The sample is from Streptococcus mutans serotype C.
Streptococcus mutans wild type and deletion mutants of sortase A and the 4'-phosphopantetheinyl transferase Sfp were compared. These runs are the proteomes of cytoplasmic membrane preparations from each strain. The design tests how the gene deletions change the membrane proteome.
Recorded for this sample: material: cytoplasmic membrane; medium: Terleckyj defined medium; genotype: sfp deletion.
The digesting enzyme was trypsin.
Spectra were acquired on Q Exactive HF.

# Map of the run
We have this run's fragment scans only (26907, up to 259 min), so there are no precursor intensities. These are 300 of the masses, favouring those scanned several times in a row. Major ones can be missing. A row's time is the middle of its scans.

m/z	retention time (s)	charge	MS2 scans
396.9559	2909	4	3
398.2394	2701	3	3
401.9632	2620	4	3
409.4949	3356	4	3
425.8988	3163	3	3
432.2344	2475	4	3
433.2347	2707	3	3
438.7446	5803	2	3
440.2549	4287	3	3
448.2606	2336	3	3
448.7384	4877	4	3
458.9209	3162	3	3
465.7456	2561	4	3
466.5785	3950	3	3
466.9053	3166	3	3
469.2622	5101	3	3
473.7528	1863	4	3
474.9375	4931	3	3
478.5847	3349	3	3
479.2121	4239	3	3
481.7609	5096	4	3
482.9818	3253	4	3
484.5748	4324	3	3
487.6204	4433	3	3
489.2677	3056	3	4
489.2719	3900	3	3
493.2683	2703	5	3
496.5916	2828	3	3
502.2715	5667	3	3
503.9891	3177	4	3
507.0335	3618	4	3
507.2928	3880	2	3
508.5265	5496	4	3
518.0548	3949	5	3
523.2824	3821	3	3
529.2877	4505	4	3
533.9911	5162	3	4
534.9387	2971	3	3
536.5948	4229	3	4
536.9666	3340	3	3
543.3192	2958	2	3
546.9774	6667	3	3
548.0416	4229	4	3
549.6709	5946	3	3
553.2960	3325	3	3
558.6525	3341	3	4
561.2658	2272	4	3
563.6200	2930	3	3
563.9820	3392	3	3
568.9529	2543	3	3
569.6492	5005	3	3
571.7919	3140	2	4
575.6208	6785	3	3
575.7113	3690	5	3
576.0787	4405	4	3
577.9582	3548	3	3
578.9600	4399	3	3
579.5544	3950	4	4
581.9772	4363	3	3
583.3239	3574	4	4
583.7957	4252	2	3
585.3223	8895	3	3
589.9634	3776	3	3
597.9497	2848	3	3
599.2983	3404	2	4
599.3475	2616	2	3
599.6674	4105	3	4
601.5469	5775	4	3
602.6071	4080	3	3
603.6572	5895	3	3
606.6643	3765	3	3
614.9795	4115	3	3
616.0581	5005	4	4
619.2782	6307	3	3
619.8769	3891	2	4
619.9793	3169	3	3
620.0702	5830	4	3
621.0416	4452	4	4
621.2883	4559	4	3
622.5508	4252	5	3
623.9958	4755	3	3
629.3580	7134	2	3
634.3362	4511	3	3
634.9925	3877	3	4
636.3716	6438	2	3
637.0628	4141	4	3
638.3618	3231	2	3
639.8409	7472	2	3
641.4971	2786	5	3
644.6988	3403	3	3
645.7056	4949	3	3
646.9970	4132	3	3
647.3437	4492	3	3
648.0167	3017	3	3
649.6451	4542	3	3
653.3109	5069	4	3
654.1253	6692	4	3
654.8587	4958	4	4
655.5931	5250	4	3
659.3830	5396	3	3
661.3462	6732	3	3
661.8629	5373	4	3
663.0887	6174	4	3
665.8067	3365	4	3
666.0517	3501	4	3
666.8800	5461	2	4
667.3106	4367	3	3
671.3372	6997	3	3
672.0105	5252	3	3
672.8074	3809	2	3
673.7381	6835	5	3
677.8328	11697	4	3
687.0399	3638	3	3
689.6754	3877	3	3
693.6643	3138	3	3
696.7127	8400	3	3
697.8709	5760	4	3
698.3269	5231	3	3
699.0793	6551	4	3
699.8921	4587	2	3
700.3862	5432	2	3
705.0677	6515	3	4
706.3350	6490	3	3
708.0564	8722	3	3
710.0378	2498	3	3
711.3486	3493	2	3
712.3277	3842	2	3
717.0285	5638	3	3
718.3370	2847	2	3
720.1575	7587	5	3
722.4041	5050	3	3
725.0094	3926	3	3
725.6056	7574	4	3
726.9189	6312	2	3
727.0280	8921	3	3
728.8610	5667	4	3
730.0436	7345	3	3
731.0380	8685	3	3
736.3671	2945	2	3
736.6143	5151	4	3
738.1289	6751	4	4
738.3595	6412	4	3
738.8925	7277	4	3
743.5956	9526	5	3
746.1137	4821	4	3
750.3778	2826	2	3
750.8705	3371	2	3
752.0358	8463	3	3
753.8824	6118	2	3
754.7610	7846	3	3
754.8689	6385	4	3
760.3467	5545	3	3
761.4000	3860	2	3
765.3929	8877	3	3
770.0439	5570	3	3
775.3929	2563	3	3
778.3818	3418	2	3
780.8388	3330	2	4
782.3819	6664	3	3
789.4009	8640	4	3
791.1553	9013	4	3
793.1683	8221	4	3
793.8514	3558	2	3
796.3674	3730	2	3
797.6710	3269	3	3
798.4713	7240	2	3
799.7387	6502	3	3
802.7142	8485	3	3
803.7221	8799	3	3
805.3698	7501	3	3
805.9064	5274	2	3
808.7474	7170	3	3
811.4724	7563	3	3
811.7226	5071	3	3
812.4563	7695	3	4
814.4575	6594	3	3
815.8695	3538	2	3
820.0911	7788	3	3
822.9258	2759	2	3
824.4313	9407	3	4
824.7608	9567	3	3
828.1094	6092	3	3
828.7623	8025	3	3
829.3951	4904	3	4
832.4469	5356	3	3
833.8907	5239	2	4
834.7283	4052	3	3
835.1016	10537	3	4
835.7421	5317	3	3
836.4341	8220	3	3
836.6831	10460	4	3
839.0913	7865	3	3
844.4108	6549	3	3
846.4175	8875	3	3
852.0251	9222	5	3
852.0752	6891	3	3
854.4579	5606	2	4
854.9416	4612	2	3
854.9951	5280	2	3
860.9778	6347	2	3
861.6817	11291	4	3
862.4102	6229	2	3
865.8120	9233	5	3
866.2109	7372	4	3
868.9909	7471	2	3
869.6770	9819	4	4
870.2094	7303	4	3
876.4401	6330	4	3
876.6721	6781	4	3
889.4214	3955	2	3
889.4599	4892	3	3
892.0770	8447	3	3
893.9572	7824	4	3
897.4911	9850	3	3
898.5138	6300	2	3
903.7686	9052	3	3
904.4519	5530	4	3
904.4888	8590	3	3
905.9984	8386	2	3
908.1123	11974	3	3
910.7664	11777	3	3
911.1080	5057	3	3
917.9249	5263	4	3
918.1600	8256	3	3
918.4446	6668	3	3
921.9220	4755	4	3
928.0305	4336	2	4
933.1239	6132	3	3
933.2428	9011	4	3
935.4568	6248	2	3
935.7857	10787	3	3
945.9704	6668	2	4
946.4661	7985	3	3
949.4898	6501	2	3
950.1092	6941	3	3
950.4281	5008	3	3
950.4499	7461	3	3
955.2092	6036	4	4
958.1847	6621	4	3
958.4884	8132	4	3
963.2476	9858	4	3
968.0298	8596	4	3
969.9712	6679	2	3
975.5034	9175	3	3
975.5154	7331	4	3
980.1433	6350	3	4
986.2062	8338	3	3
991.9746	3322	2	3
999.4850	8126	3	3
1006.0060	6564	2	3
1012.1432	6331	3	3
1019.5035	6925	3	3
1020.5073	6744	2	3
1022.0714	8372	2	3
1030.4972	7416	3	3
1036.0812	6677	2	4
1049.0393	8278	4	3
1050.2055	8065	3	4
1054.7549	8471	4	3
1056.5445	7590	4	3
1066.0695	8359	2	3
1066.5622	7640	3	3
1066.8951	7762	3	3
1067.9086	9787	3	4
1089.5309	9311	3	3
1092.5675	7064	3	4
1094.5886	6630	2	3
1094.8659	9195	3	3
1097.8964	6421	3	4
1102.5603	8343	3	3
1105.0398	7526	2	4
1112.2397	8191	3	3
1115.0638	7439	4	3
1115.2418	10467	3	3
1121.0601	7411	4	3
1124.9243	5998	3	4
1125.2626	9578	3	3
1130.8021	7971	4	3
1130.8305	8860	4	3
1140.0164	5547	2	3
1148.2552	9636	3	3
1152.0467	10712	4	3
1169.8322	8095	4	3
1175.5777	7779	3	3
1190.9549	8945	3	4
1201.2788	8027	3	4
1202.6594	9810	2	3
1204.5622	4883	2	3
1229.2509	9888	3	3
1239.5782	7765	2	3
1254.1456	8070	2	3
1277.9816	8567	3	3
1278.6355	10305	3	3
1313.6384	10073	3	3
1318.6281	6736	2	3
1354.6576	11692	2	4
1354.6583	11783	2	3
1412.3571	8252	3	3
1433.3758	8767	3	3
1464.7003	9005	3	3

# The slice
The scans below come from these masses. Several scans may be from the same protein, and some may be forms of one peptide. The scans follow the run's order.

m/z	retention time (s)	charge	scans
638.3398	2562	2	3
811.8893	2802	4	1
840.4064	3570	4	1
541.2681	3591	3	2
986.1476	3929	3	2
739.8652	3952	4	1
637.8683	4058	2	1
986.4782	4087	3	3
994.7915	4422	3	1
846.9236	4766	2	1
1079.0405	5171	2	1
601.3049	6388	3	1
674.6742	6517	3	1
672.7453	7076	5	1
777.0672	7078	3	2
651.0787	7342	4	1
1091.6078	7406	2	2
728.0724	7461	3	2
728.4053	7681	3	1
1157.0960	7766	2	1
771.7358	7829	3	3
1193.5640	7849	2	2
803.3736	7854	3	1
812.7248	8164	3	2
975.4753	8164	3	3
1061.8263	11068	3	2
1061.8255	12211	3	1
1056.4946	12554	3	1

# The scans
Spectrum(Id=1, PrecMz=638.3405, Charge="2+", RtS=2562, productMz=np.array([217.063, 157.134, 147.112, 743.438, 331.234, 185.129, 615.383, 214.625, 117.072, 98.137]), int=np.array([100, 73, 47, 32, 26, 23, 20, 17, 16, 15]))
Top hit: ALSNM(+15.99)GAGNIALK [very likely]
Protein: 3-oxoacyl-[acyl-carrier-protein] synthase 2 (fabF, A0AAX1K2D4)
Peak annotations: 147.112 y1+ | 157.134 a2+ | 185.129 b2+ | 331.234 y3+ | 615.383 y6+ | 743.438 y8+

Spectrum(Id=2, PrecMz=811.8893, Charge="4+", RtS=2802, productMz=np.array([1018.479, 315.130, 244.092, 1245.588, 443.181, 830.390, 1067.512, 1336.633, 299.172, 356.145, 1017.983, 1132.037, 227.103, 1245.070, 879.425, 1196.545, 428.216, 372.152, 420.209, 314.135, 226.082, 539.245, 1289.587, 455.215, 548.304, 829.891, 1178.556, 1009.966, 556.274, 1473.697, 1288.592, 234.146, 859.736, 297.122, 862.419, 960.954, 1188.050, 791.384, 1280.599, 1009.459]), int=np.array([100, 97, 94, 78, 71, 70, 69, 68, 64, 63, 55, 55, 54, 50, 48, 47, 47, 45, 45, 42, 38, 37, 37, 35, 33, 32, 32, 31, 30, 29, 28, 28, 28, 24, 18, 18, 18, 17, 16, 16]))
Top hit: AINEAGISPEEVNYVNAHGTSTQANEKGESK [near certain]
Protein: 3-oxoacyl-[acyl-carrier-protein] synthase 2 (fabF, A0AAX1K2D4)
Peak annotations: 226.082 internal-NE-H2O | 227.103 internal-PE | 234.146 y2+ | 244.092 internal-NE | 297.122 internal-NEA-H2O | 299.172 b3+ | 314.135 internal-SPE | 315.130 internal-NEA | 356.145 internal-PEE | 372.152 internal-NEAG | 420.209 y4+ | 428.216 b4+ | 455.215 internal-PEEV | 539.245 b6-NH3+ | 548.304 y5+ | 556.274 b6+ | 791.384 y7+ | 829.891 y16++ | 830.390 y23+++ | 862.419 y8+ | 879.425 y17++ | 960.954 y18++ | 1009.459 y19-NH3++ | 1009.966 y19-NH3++ M+1 | 1017.983 y19++ | 1018.479 y19++ M+1 | 1067.512 y20++ | 1132.037 y21++ | 1178.556 y11+ | 1188.050 y22-NH3++ | 1196.545 y22++ | 1245.070 y23++ | 1288.592 y24++ | 1336.633 y13+ | 1473.697 y14+

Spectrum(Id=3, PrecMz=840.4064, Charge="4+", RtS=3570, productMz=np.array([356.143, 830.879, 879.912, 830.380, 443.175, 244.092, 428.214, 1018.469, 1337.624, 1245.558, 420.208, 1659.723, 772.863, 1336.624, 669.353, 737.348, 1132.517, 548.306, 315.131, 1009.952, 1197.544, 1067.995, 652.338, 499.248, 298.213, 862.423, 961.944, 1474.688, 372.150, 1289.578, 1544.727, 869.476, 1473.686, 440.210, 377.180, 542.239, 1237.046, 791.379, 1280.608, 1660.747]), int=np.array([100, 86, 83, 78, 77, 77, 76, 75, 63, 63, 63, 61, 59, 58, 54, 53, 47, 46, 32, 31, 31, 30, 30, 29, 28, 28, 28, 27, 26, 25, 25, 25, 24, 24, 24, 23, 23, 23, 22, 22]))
Compared with scan 2, this peptide measures about 114.07 Da heavier. Shared peaks include that scan's y4+, y5+, y7+, y8+, y13+ and y14+.
Top hit: LAINEAGISPEEVNYVN(+0.98)AHGTSTQANEKGESK [very likely]
Protein: 3-oxoacyl-[acyl-carrier-protein] synthase 2 (fabF, A0AAX1K2D4)
Peak annotations: 244.092 internal-NE | 298.213 b3+ | 315.131 internal-NEA | 356.143 internal-PEE | 372.150 internal-NEAG | 377.180 internal-VNY | 420.208 y4+ | 428.214 internal-AINE | 443.175 internal-SPEE | 548.306 y5+ | 652.338 b7-NH3+ | 669.353 b7+ | 737.348 y14++ | 772.863 y15++ | 791.379 y7+ | 830.380 y16++ | 830.879 y16++ M+1 | 862.423 y8+ | 869.476 b9+ | 879.912 y17++ | 1009.952 y19-NH3++ | 1018.469 y19++ | 1067.995 y20++ | 1132.517 y21++ | 1237.046 y23-NH3++ | 1245.558 y23++ | 1336.624 y13+ | 1337.624 y13+ M+1 | 1473.686 y14+ | 1474.688 y14+ M+1 | 1544.727 y15+

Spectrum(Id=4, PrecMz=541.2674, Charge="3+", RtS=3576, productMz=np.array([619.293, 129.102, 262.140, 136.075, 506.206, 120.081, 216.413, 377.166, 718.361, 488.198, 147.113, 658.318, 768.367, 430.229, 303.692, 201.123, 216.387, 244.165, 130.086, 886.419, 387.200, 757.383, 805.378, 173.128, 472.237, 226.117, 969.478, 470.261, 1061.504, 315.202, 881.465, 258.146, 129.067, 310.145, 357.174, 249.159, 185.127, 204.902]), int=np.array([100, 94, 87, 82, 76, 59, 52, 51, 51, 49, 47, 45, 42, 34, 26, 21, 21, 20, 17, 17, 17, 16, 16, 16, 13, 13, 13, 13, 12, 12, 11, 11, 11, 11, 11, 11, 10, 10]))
Top hit: no peptide assigned

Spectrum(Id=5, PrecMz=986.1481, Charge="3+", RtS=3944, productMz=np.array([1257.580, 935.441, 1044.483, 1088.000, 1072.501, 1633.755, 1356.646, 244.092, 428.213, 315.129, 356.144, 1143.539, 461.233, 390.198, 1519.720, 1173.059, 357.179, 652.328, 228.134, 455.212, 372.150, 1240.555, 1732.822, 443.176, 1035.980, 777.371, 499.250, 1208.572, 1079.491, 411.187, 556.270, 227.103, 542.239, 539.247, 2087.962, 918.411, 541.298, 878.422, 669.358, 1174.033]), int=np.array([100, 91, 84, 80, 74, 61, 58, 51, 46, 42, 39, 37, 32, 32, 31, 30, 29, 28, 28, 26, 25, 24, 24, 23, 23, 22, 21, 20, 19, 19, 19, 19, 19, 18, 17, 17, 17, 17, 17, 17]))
Top hit: LAINEAGISPEEVNYVNAHGTSTQANEK [near certain]
Protein: 3-oxoacyl-[acyl-carrier-protein] synthase 2 (fabF, A0AAX1K2D4)
Peak annotations: 227.103 internal-PE | 228.134 internal-IN | 244.092 internal-NE | 315.129 internal-NEA | 356.144 internal-PEE | 357.179 internal-INE | 372.150 internal-NEAG | 390.198 y3+ | 428.213 internal-AINE | 443.176 internal-SPEE | 455.212 internal-PEEV | 461.233 y4+ | 541.298 b5+ | 652.328 b7-NH3+ | 669.358 b7+ | 777.371 y7+ | 878.422 y8+ | 918.411 y9-NH3+ | 935.441 y9+ | 1035.980 y19-NH3++ | 1044.483 y19++ | 1072.501 y10+ | 1079.491 y20-NH3++ | 1088.000 y20++ | 1143.539 y11+ | 1173.059 y22++ | 1208.572 y23++ | 1240.555 y12-NH3+ | 1257.580 y12+ | 1356.646 y13+ | 1519.720 y14+ | 1633.755 y15+ | 1732.822 y16+ | 2087.962 y19+

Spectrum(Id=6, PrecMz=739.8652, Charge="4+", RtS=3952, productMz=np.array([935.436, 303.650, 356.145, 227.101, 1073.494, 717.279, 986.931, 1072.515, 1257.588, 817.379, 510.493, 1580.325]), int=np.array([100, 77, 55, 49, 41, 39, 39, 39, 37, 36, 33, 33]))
Same neutral mass as scan 5, in a different charge state and at about the same time. Shared peaks include scan 5's y9+, y10+ and y12+.
Top hit: LAINEAGISPEEVNYVNAHGTSTQANEK [toss-up]
Protein: 3-oxoacyl-[acyl-carrier-protein] synthase 2 (fabF, A0AAX1K2D4), if the peptide is right
Peak annotations: 356.145 internal-PEE | 817.379 y15++ | 935.436 y9+ | 1072.515 y10+ | 1257.588 y12+

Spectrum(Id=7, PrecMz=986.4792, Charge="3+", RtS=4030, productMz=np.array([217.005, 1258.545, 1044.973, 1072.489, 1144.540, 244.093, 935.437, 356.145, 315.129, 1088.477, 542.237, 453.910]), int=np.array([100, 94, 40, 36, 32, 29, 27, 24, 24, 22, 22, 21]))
Top hit: LAINEAGISPEEVNYVN(+0.98)AHGTSTQANEK [toss-up]; LAINEAGISPEEVN(+0.98)YVNAHGTSTQANEK [long shot]
Protein: 3-oxoacyl-[acyl-carrier-protein] synthase 2 (fabF, A0AAX1K2D4), if the peptide is right
Peak annotations, assuming the first: 315.129 internal-NEA | 935.437 y9+ | 1044.973 y19++ | 1072.489 y10+ | 1088.477 y20++ | 1258.545 y12+

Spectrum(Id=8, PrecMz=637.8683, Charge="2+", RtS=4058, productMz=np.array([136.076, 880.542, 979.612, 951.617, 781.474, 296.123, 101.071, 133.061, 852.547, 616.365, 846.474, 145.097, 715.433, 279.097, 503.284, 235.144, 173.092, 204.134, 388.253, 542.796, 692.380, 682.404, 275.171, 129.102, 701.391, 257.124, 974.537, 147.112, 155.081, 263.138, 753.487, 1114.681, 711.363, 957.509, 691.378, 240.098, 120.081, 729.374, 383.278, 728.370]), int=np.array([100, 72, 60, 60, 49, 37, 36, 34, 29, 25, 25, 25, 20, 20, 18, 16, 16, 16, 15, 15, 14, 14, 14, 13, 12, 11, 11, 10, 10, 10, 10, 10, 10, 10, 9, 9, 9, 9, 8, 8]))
Top hit: LLRPAMVVVYN [near certain]
Protein: Protein GrpE (grpE, O06941)
Peak annotations: 133.061 y1+ | 136.076 imm Y | 235.144 internal-VY-CO | 263.138 internal-VY | 279.097 y2-NH3+ | 296.123 y2+ | 383.278 b3+ | 682.404 b6+ | 781.474 b7+ | 852.547 a8+ | 880.542 b8+ | 951.617 a9+ | 979.612 b9+
Looks chimeric with: TAQQMVLDLAGK (2+), giving 147.112 y1+ | 173.092 b2+ | 204.134 y2+ | 275.171 y3+ | 388.253 y4+ | 503.284 y5+ | 616.365 y6+ | 715.433 y7+ | 846.474 y8+ | 974.537 y9+

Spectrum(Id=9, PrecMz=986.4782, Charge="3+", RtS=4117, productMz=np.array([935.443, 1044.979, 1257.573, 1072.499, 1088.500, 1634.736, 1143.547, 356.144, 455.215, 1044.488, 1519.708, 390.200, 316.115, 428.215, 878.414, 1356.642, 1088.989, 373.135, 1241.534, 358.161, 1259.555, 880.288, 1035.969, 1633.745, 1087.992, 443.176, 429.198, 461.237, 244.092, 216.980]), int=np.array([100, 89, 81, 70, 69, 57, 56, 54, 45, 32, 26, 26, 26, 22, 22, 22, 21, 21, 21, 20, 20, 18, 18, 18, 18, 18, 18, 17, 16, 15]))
Against scan 5, this peptide measures about 0.99 Da heavier. Shared peaks include scan 5's y4+, y8+, y9+, y10+, y11+, y12+, y13+ and y14+. Shifted by that mass, divided by the ion's charge: that scan's y15+ to 1634.736, y19++ to 1044.979, y20++ to 1088.500.
Top hit: LAINEAGISPEEVN(+0.98)YVNAHGTSTQANEK [likely]; LAINEAGISPEEVNYVNAHGTSTQANEK isolated at M+1 [long shot]; LAIN(+0.98)EAGISPEEVNYVNAHGTSTQANEK [long shot]
Protein: 3-oxoacyl-[acyl-carrier-protein] synthase 2 (fabF, A0AAX1K2D4)
Peak annotations, assuming the first: 244.092 internal-NE | 356.144 internal-PEE | 358.161 internal-EEV | 390.200 y3+ | 428.215 internal-AINE | 443.176 internal-SPEE | 455.215 internal-PEEV | 461.237 y4+ | 878.414 y8+ | 935.443 y9+ | 1035.969 y19-H2O++ | 1044.979 y19++ | 1072.499 y10+ | 1088.500 y20++ | 1143.547 y11+ | 1257.573 y12+ | 1356.642 y13+ | 1519.708 y14+ | 1634.736 y15+

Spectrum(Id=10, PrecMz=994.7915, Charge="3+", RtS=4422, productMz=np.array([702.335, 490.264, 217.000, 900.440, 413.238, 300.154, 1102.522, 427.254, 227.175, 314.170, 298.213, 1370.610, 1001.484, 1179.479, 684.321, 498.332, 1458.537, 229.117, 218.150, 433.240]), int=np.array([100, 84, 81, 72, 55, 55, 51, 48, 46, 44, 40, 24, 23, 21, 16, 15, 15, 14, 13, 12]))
Top hit: ILAEVVGYGSNC(+57.02)DAYHMTTPTPDGSGAAK [very likely]
Protein: 3-oxoacyl-[acyl-carrier-protein] synthase 2 (fabF, A0AAX1K2D4)
Peak annotations: 218.150 y2+ | 227.175 b2+ | 229.117 internal-EV | 298.213 b3+ | 300.154 internal-AEV | 314.170 internal-LAE | 413.238 internal-LAEV | 427.254 b4+ | 433.240 y5+ | 490.264 y6+ | 684.321 y8-H2O+ | 702.335 y8+ | 900.440 y10+ | 1001.484 y11+ | 1102.522 y12+ | 1179.479 y23++ | 1370.610 y14+

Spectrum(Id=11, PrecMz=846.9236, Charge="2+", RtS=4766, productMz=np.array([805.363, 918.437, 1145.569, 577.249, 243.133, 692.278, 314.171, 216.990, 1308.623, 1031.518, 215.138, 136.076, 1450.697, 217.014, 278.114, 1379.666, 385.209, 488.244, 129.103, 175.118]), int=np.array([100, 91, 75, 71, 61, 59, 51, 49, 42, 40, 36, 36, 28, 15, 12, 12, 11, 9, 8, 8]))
Top hit: IEAAYNLLLDNC(+57.02)QR [near certain]
Protein: DNA methylase adenine-specific domain-containing protein (SMU_1979c, Q8DS56)
Peak annotations: 136.076 imm Y | 175.118 y1+ | 215.138 a2+ | 243.133 b2+ | 278.114 internal-YN | 314.171 b3+ | 385.209 b4+ | 577.249 y4+ | 692.278 y5+ | 805.363 y6+ | 918.437 y7+ | 1031.518 y8+ | 1145.569 y9+ | 1308.623 y10+ | 1379.666 y11+ | 1450.697 y12+

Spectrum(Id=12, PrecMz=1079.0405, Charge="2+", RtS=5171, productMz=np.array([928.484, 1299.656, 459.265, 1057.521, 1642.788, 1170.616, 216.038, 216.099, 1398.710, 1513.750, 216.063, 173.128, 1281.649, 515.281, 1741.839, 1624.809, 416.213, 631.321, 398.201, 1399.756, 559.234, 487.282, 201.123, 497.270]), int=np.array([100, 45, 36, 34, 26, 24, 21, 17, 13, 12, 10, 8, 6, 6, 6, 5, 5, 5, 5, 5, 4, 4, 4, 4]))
Top hit: not identified

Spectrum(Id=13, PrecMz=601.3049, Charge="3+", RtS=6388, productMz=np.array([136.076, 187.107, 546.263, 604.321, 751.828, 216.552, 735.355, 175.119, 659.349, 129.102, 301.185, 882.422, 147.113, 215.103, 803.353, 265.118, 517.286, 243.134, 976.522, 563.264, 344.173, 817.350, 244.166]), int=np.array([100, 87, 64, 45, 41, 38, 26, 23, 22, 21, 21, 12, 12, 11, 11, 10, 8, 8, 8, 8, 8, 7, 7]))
Top hit: unassigned

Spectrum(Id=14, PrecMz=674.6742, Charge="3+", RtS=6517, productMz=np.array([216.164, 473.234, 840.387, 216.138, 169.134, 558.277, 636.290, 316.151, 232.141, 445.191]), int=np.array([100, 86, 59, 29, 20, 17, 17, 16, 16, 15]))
Top hit: ESDIIISDLPVGFYPNDK [very likely]
Protein: DNA methylase adenine-specific domain-containing protein (SMU_1979c, Q8DS56)
Peak annotations: 316.151 internal-SDI | 445.191 b4+ | 473.234 y4+ | 558.277 b5+ | 840.387 y7+

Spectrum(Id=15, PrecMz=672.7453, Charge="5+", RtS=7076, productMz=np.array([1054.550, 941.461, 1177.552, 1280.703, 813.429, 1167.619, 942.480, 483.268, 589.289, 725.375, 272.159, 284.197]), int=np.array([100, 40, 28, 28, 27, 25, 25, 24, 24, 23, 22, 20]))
Top hit: SAIPFDKDRN(+0.98)GFVM(+15.99)GEGAAVLILESLEHAQK [toss-up]; SAIPFDKDRNGFVM(+15.99)GEGAAVLILESLEHAQK isolated at M+1 [long shot]
Protein: 3-oxoacyl-[acyl-carrier-protein] synthase 2 (fabF, A0AAX1K2D4), if the peptide is right
Peak annotations, assuming the first: 272.159 b3+ | 284.197 internal-AVL | 483.268 y4+ | 725.375 y6+ | 941.461 y8+ | 1054.550 y9+ | 1167.619 y10+ | 1280.703 y11+

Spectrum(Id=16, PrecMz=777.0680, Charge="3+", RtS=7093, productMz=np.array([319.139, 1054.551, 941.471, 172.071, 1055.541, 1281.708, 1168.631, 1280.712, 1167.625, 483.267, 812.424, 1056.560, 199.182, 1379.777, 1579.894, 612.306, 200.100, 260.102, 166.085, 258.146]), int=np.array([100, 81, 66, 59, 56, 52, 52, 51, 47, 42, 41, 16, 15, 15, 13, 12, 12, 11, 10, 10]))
Top hit: NGFVM(+15.99)GEGAAVLILESLEHAQK [very likely]
Protein: 3-oxoacyl-[acyl-carrier-protein] synthase 2 (fabF, A0AAX1K2D4)
Peak annotations: 172.071 b2+ | 258.146 y2-NH3+ | 319.139 b3+ | 483.267 y4+ | 612.306 y5+ | 812.424 y7+ | 941.471 y8+ | 1054.551 y9+ | 1167.625 y10+ | 1168.631 y10+ M+1 | 1280.712 y11+ | 1281.708 y11+ M+1 | 1379.777 y12+

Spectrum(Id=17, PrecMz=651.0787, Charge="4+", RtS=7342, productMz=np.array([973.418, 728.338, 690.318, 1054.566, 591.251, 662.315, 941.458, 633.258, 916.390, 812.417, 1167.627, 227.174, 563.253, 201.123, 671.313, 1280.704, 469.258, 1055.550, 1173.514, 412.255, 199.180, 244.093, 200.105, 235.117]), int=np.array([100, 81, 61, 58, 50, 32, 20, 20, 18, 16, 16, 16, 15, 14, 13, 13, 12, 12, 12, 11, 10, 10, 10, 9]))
Relative to scan 16, this peptide measures about 272.10 Da heavier. The peaks in common include that scan's y7+, y8+, y9+, y10+ and y11+. Shifted by that mass: scan 16's b3+ to 591.251 (b5+ here).
Top hit: DRN(+0.98)GFVM(+15.99)GEGAAVLILESLEHAQK [very likely]
Protein: 3-oxoacyl-[acyl-carrier-protein] synthase 2 (fabF, A0AAX1K2D4)
Peak annotations: 244.093 internal-GEG | 563.253 a5+ | 591.251 b5+ | 690.318 b6+ | 812.417 y7+ | 941.458 y8+ | 1054.566 y9+ | 1167.627 y10+ | 1280.704 y11+

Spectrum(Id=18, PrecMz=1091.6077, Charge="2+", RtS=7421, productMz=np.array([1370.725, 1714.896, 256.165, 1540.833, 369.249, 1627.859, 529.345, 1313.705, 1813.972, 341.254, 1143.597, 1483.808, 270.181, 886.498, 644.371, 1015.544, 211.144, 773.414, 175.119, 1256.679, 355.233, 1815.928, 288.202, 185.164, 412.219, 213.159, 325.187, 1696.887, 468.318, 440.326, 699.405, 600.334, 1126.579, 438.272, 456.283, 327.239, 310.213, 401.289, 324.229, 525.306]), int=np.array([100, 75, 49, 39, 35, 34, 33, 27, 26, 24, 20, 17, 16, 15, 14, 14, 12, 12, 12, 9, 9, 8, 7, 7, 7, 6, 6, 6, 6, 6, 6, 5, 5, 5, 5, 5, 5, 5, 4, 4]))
Top hit: VGVIVSSGIGGLQELEDQIIR [near certain]
Protein: 3-oxoacyl-[acyl-carrier-protein] synthase 2 (fabF, A0AAX1K2D4)
Peak annotations: 175.119 y1+ | 185.164 internal-VI-CO | 213.159 internal-VI | 256.165 b3+ | 270.181 internal-GVI | 288.202 y2+ | 341.254 a4+ | 355.233 internal-QII | 369.249 b4+ | 401.289 y3+ | 440.326 a5+ | 468.318 b5+ | 529.345 y4+ | 644.371 y5+ | 699.405 b8+ | 773.414 y6+ | 886.498 y7+ | 1015.544 y8+ | 1126.579 y9-NH3+ | 1143.597 y9+ | 1256.679 y10+ | 1313.705 y11+ | 1370.725 y12+ | 1483.808 y13+ | 1540.833 y14+ | 1627.859 y15+ | 1696.887 y16-H2O+ | 1714.896 y16+ | 1813.972 y17+

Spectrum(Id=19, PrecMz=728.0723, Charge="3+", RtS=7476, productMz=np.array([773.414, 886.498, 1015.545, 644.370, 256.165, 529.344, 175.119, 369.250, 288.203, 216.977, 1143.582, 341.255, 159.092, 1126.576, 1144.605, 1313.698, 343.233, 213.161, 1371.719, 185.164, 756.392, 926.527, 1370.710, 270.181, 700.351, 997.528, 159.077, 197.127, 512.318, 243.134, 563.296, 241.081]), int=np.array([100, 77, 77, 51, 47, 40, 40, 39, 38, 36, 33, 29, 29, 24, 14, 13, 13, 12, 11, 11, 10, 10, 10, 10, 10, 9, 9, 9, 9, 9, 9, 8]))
Same neutral mass as scan 18, in a different charge state. The peaks in common include scan 18's y2+, y4+, y5+, y6+, y7+, y8+, y11+ and y12+.
Top hit: VGVIVSSGIGGLQELEDQIIR [near certain]
Protein: 3-oxoacyl-[acyl-carrier-protein] synthase 2 (fabF, A0AAX1K2D4)
Peak annotations: 175.119 y1+ | 185.164 internal-VI-CO | 213.161 internal-VI | 243.134 internal-EL | 256.165 b3+ | 270.181 internal-GVI | 288.203 y2+ | 341.255 a4+ | 369.250 b4+ | 512.318 y4-NH3+ | 529.344 y4+ | 563.296 y9-H2O++ | 644.370 y5+ | 756.392 y6-NH3+ | 773.414 y6+ | 886.498 y7+ | 926.527 b11+ | 997.528 y8-H2O+ | 1015.545 y8+ | 1126.576 y9-NH3+ | 1313.698 y11+ | 1370.710 y12+ | 1371.719 y12+ M+1

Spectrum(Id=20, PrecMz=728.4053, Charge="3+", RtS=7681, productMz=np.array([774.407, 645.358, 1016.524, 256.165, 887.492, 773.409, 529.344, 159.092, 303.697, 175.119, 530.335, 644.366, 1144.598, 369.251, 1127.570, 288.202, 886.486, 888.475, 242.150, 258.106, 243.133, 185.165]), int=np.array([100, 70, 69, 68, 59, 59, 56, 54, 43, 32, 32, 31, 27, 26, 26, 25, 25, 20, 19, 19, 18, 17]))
Relative to scan 18, the neutral mass is about 0.99 Da heavier. Recurring here: that scan's b3+, b4+, y1+ and y2+. Moved by the same mass: scan 18's y4+ to 530.335, y5+ to 645.358, y6+ to 774.407, y7+ to 887.492, y8+ to 1016.524.
Top hit: VGVIVSSGIGGLQELEDQ(+0.98)IIR [very likely]
Protein: 3-oxoacyl-[acyl-carrier-protein] synthase 2 (fabF, A0AAX1K2D4)
Peak annotations: 175.119 y1+ | 242.150 internal-LQ | 243.133 internal-EL | 256.165 b3+ | 288.202 y2+ | 369.251 b4+ | 530.335 y4+ | 645.358 y5+ | 774.407 y6+ | 887.492 y7+ | 1016.524 y8+ | 1127.570 y9-NH3+ | 1144.598 y9+

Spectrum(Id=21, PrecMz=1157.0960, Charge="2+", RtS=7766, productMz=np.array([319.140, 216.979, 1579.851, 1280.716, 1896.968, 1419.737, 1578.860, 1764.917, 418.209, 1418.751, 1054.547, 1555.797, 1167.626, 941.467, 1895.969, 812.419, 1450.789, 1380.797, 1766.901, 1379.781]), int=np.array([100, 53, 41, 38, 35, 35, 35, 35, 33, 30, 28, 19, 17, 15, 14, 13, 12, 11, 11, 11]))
Compared with scan 16, this peptide measures about 16.00 Da lighter. Recurring here: that scan's b3+, y7+, y8+, y9+, y10+, y11+ and y12+.
Top hit: NGFVMGEGAAVLILESLEHAQK [very likely]
Protein: 3-oxoacyl-[acyl-carrier-protein] synthase 2 (fabF, A0AAX1K2D4)
Peak annotations: 319.140 b3+ | 418.209 b4+ | 812.419 y7+ | 941.467 y8+ | 1054.547 y9+ | 1167.626 y10+ | 1280.716 y11+ | 1379.781 y12+ | 1380.797 y12+ M+1 | 1450.789 y13+ | 1578.860 y15+ | 1579.851 y15+ M+1 | 1764.917 y17+ | 1895.969 y18+

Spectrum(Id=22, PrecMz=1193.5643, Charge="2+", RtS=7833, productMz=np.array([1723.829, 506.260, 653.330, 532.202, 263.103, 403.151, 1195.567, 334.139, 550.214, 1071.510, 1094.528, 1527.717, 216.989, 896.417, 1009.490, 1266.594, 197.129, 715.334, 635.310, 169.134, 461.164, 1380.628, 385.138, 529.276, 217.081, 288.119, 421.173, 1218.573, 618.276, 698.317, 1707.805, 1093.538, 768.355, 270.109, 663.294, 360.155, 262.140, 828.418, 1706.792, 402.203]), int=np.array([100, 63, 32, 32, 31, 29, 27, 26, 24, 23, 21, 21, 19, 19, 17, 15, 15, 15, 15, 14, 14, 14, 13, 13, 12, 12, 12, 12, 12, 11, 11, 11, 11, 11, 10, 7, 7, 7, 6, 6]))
Top hit: FDASEIPVFNAGEIQDFPFDK [near certain]
Protein: 3-oxoacyl-[acyl-carrier-protein] synthase 2 (fabF, A0AAX1K2D4)
Peak annotations: 169.134 internal-PV-CO | 197.129 internal-PV | 217.081 internal-SE | 262.140 y2+ | 263.103 b2+ | 270.109 internal-ASE-H2O | 288.119 internal-ASE | 334.139 b3+ | 360.155 internal-DFP | 421.173 b4+ | 506.260 y4+ | 529.276 internal-PVFNA | 532.202 b5-H2O+ | 550.214 b5+ | 635.310 y5-H2O+ | 653.330 y5+ | 663.294 b6+ | 768.355 y6+ | 896.417 y7+ | 1009.490 y8+ | 1195.567 y10+ | 1266.594 y11+ | 1380.628 y12+ | 1527.717 y13+ | 1706.792 y15-NH3+ | 1707.805 y15-NH3+ M+1 | 1723.829 y15+

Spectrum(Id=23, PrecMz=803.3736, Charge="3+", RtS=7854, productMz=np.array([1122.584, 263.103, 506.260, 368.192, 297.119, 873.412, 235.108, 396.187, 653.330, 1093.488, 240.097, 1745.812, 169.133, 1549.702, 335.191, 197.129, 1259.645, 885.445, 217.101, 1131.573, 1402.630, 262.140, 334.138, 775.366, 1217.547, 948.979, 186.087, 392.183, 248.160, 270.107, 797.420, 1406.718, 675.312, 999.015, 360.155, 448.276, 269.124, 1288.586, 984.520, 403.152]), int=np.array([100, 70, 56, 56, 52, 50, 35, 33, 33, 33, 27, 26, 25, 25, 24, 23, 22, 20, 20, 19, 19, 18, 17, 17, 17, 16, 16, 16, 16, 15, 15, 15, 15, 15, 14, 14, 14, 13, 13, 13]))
Against scan 22, the neutral mass is about 21.98 Da heavier. Shared peaks include that scan's b2+, b3+, y2+, y4+ and y5+. Shifted by that mass: scan 22's y10+ to 1217.547, y11+ to 1288.586, y12+ to 1402.630, y13+ to 1549.702, y15+ to 1745.812.
Top hit: FDASEIPVFNAGEIQDFPFDK with a sodium ion in place of a proton (+21.982 Da); the site is not settled [very likely]
Protein: 3-oxoacyl-[acyl-carrier-protein] synthase 2 (fabF, A0AAX1K2D4)
Peak annotations: 235.108 a2+ | 262.140 y2+ | 263.103 b2+ | 334.138 b3+ | 360.155 internal-DFP | 392.183 y3-NH3+ | 506.260 y4+ | 653.330 y5+ | 873.412 y15++ | 1217.547 y10+ | 1288.586 y11+ | 1402.630 y12+ | 1549.702 y13+ | 1745.812 y15+

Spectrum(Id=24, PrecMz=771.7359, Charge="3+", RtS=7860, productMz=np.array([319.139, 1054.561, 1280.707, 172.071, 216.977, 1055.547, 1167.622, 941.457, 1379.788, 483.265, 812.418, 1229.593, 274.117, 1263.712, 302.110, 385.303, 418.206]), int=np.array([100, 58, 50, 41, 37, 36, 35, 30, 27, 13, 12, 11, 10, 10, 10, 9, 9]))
The same neutral mass as scan 21, in a different charge state, but 2 min later. Recurring here: that scan's b3+, b4+, y7+, y8+, y9+, y10+, y11+ and y12+.
Top hit: NGFVMGEGAAVLILESLEHAQK [very likely]
Protein: 3-oxoacyl-[acyl-carrier-protein] synthase 2 (fabF, A0AAX1K2D4)
Peak annotations: 172.071 b2+ | 302.110 b3-NH3+ | 319.139 b3+ | 418.206 b4+ | 483.265 y4+ | 812.418 y7+ | 941.457 y8+ | 1054.561 y9+ | 1167.622 y10+ | 1263.712 y11-NH3+ | 1280.707 y11+ | 1379.788 y12+

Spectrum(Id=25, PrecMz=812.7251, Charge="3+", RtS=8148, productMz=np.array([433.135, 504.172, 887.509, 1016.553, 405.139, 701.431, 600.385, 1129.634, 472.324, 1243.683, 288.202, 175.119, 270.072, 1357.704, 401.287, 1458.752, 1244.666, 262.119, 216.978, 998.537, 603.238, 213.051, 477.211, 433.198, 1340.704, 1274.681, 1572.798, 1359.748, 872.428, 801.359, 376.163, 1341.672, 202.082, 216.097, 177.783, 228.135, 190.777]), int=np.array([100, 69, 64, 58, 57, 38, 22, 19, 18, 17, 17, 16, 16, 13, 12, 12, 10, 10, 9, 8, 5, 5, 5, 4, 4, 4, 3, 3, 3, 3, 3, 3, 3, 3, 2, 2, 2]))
Top hit: no confident match

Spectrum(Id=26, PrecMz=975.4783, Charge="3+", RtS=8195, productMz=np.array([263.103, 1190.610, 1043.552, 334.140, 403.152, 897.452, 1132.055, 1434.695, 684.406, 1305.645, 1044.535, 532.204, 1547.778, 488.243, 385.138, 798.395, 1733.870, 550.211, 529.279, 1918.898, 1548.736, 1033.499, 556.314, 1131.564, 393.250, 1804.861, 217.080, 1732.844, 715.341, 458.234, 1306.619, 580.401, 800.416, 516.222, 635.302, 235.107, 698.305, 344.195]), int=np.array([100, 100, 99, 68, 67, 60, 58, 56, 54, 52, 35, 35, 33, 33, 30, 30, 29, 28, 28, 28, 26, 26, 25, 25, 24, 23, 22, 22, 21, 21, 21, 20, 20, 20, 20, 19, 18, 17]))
Compared with scan 22, this peptide measures about 538.30 Da heavier. The peaks in common include scan 22's b2+, b3+ and b5+. Moved by the same mass: scan 22's y7+ to 1434.695 (y11+ here), y8+ to 1547.778 (y12+ here), y10+ to 1733.870 (y14+ here), y11+ to 1804.861 (y15+ here), y12+ to 1918.898 (y16+ here).
Top hit: FDASEIPVFNAGEIQ(+0.98)DFPFDKYFVK [very likely]
Protein: 3-oxoacyl-[acyl-carrier-protein] synthase 2 (fabF, A0AAX1K2D4)
Peak annotations: 217.080 internal-SE | 235.107 a2+ | 263.103 b2+ | 334.140 b3+ | 344.195 internal-PVF | 393.250 y3+ | 529.279 internal-PVFNA | 532.204 b5-H2O+ | 550.211 b5+ | 556.314 y4+ | 684.406 y5+ | 1033.499 y17++ | 1043.552 y8+ | 1131.564 y19++ | 1190.610 y9+ | 1305.645 y10+ | 1434.695 y11+ | 1547.778 y12+ | 1733.870 y14+ | 1804.861 y15+ | 1918.898 y16+

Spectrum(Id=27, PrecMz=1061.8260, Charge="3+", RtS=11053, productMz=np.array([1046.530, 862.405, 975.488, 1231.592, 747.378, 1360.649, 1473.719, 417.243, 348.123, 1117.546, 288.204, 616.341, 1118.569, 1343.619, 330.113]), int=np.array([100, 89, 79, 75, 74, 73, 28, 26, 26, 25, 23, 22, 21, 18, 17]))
Top hit: MDTYSLYAIYAAM(+15.99)EAIENAALDMAQEIR [very likely]
Protein: 3-oxoacyl-[acyl-carrier-protein] synthase 2 (fabF, A0AAX1K2D4)
Peak annotations: 288.204 y2+ | 330.113 b3-H2O+ | 348.123 b3+ | 417.243 y3+ | 616.341 y5+ | 747.378 y6+ | 862.405 y7+ | 975.488 y8+ | 1046.530 y9+ | 1117.546 y10+ | 1231.592 y11+ | 1343.619 y12-NH3+ | 1360.649 y12+ | 1473.719 y13+

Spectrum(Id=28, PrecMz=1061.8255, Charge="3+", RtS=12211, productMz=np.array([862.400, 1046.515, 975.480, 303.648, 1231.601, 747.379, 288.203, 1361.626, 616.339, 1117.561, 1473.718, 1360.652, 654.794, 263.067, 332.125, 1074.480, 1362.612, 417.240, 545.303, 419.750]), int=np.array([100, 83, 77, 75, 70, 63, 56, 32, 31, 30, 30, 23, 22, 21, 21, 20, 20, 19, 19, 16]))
The same precursor as scan 27, but 19 min later. A modification may sit on another residue here, which would move the fragments between the two sites. The peaks in common include that scan's y6+, y7+, y8+, y9+, y10+, y11+, y12+ and y13+.
Top hit: M(+15.99)DTYSLYAIYAAMEAIENAALDMAQEIR [near certain]
Protein: 3-oxoacyl-[acyl-carrier-protein] synthase 2 (fabF, A0AAX1K2D4)
Peak annotations: 263.067 b2+ | 288.203 y2+ | 332.125 internal-AME | 417.240 y3+ | 545.303 y4+ | 616.339 y5+ | 747.379 y6+ | 862.400 y7+ | 975.480 y8+ | 1046.515 y9+ | 1074.480 b9+ | 1117.561 y10+ | 1231.601 y11+ | 1360.652 y12+ | 1361.626 b12-H2O+ | 1473.718 y13+

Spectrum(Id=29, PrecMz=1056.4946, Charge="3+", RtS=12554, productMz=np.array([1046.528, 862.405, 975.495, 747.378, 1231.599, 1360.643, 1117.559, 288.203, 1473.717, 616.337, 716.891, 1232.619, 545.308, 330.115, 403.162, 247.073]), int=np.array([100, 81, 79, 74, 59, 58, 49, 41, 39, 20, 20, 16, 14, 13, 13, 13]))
Against scan 28, the neutral mass is about 15.99 Da lighter. Recurring here: scan 28's y6+, y7+, y8+, y9+, y10+, y11+, y12+ and y13+. Shifted by that mass: scan 28's b2+ to 247.073.
Top hit: MDTYSLYAIYAAMEAIENAALDMAQEIR [very likely]
Protein: 3-oxoacyl-[acyl-carrier-protein] synthase 2 (fabF, A0AAX1K2D4)
Peak annotations: 247.073 b2+ | 288.203 y2+ | 330.115 b3-H2O+ | 403.162 internal-AAME | 545.308 y4+ | 616.337 y5+ | 747.378 y6+ | 862.405 y7+ | 975.495 y8+ | 1046.528 y9+ | 1117.559 y10+ | 1231.599 y11+ | 1360.643 y12+ | 1473.717 y13+

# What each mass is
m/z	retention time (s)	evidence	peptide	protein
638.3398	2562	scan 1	ALSNM(+15.99)GAGNIALK	fabF
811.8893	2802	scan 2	AINEAGISPEEVNYVNAHGTSTQANEKGESK	fabF
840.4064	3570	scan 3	LAINEAGISPEEVNYVN(+0.98)AHGTSTQANEKGESK	fabF
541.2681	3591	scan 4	unlabelled	-
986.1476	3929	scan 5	LAINEAGISPEEVNYVNAHGTSTQANEK	fabF
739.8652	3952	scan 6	LAINEAGISPEEVNYVNAHGTSTQANEK (uncertain)	fabF, if the peptide is right
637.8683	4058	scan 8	LLRPAMVVVYN	grpE
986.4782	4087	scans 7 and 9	LAINEAGISPEEVN(+0.98)YVNAHGTSTQANEK (modification uncertain)	fabF
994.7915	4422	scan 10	ILAEVVGYGSNC(+57.02)DAYHMTTPTPDGSGAAK	fabF
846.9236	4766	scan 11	IEAAYNLLLDNC(+57.02)QR	DNA methylase adenine-specific domain-containing protein (Q8DS56)
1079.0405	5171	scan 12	unlabelled	-
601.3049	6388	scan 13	unlabelled	-
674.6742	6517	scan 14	ESDIIISDLPVGFYPNDK	DNA methylase adenine-specific domain-containing protein (Q8DS56)
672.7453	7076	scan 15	SAIPFDKDRN(+0.98)GFVM(+15.99)GEGAAVLILESLEHAQK (uncertain)	fabF, if the peptide is right
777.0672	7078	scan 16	NGFVM(+15.99)GEGAAVLILESLEHAQK	fabF
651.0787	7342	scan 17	DRN(+0.98)GFVM(+15.99)GEGAAVLILESLEHAQK	fabF
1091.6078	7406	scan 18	VGVIVSSGIGGLQELEDQIIR	fabF
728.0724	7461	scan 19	VGVIVSSGIGGLQELEDQIIR	fabF
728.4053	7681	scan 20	VGVIVSSGIGGLQELEDQ(+0.98)IIR	fabF
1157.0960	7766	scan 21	NGFVMGEGAAVLILESLEHAQK	fabF
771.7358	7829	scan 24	NGFVMGEGAAVLILESLEHAQK	fabF
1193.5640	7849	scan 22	FDASEIPVFNAGEIQDFPFDK	fabF
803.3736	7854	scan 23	FDASEIPVFNAGEIQDFPFDK plus a sodium ion in place of a proton (+21.982 Da), site not determined	fabF
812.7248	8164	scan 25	unlabelled	-
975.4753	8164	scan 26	FDASEIPVFNAGEIQ(+0.98)DFPFDKYFVK	fabF
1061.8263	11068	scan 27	MDTYSLYAIYAAM(+15.99)EAIENAALDMAQEIR	fabF
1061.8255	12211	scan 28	M(+15.99)DTYSLYAIYAAMEAIENAALDMAQEIR	fabF
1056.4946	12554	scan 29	MDTYSLYAIYAAMEAIENAALDMAQEIR	fabF

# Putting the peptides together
- Scans 1, 2, 3, 5, 9, 10, 16, 17, 18, 19, 20, 21, 22, 23, 24, 26, 27, 28 and 29: 11 peptides of 3-oxoacyl-[acyl-carrier-protein] synthase 2 (fabF, A0AAX1K2D4). These scans cover residues 41-65, 71-98, 101-121, 138-150, 225-248, 253-281 and 285-316 of its 410 residues. Scans 6, 7 and 15 may belong here too.
- Scans 11 and 14: 2 peptides of DNA methylase adenine-specific domain-containing protein (SMU_1979c, Q8DS56). These scans cover residues 6-19 and 176-193 of its 317 residues.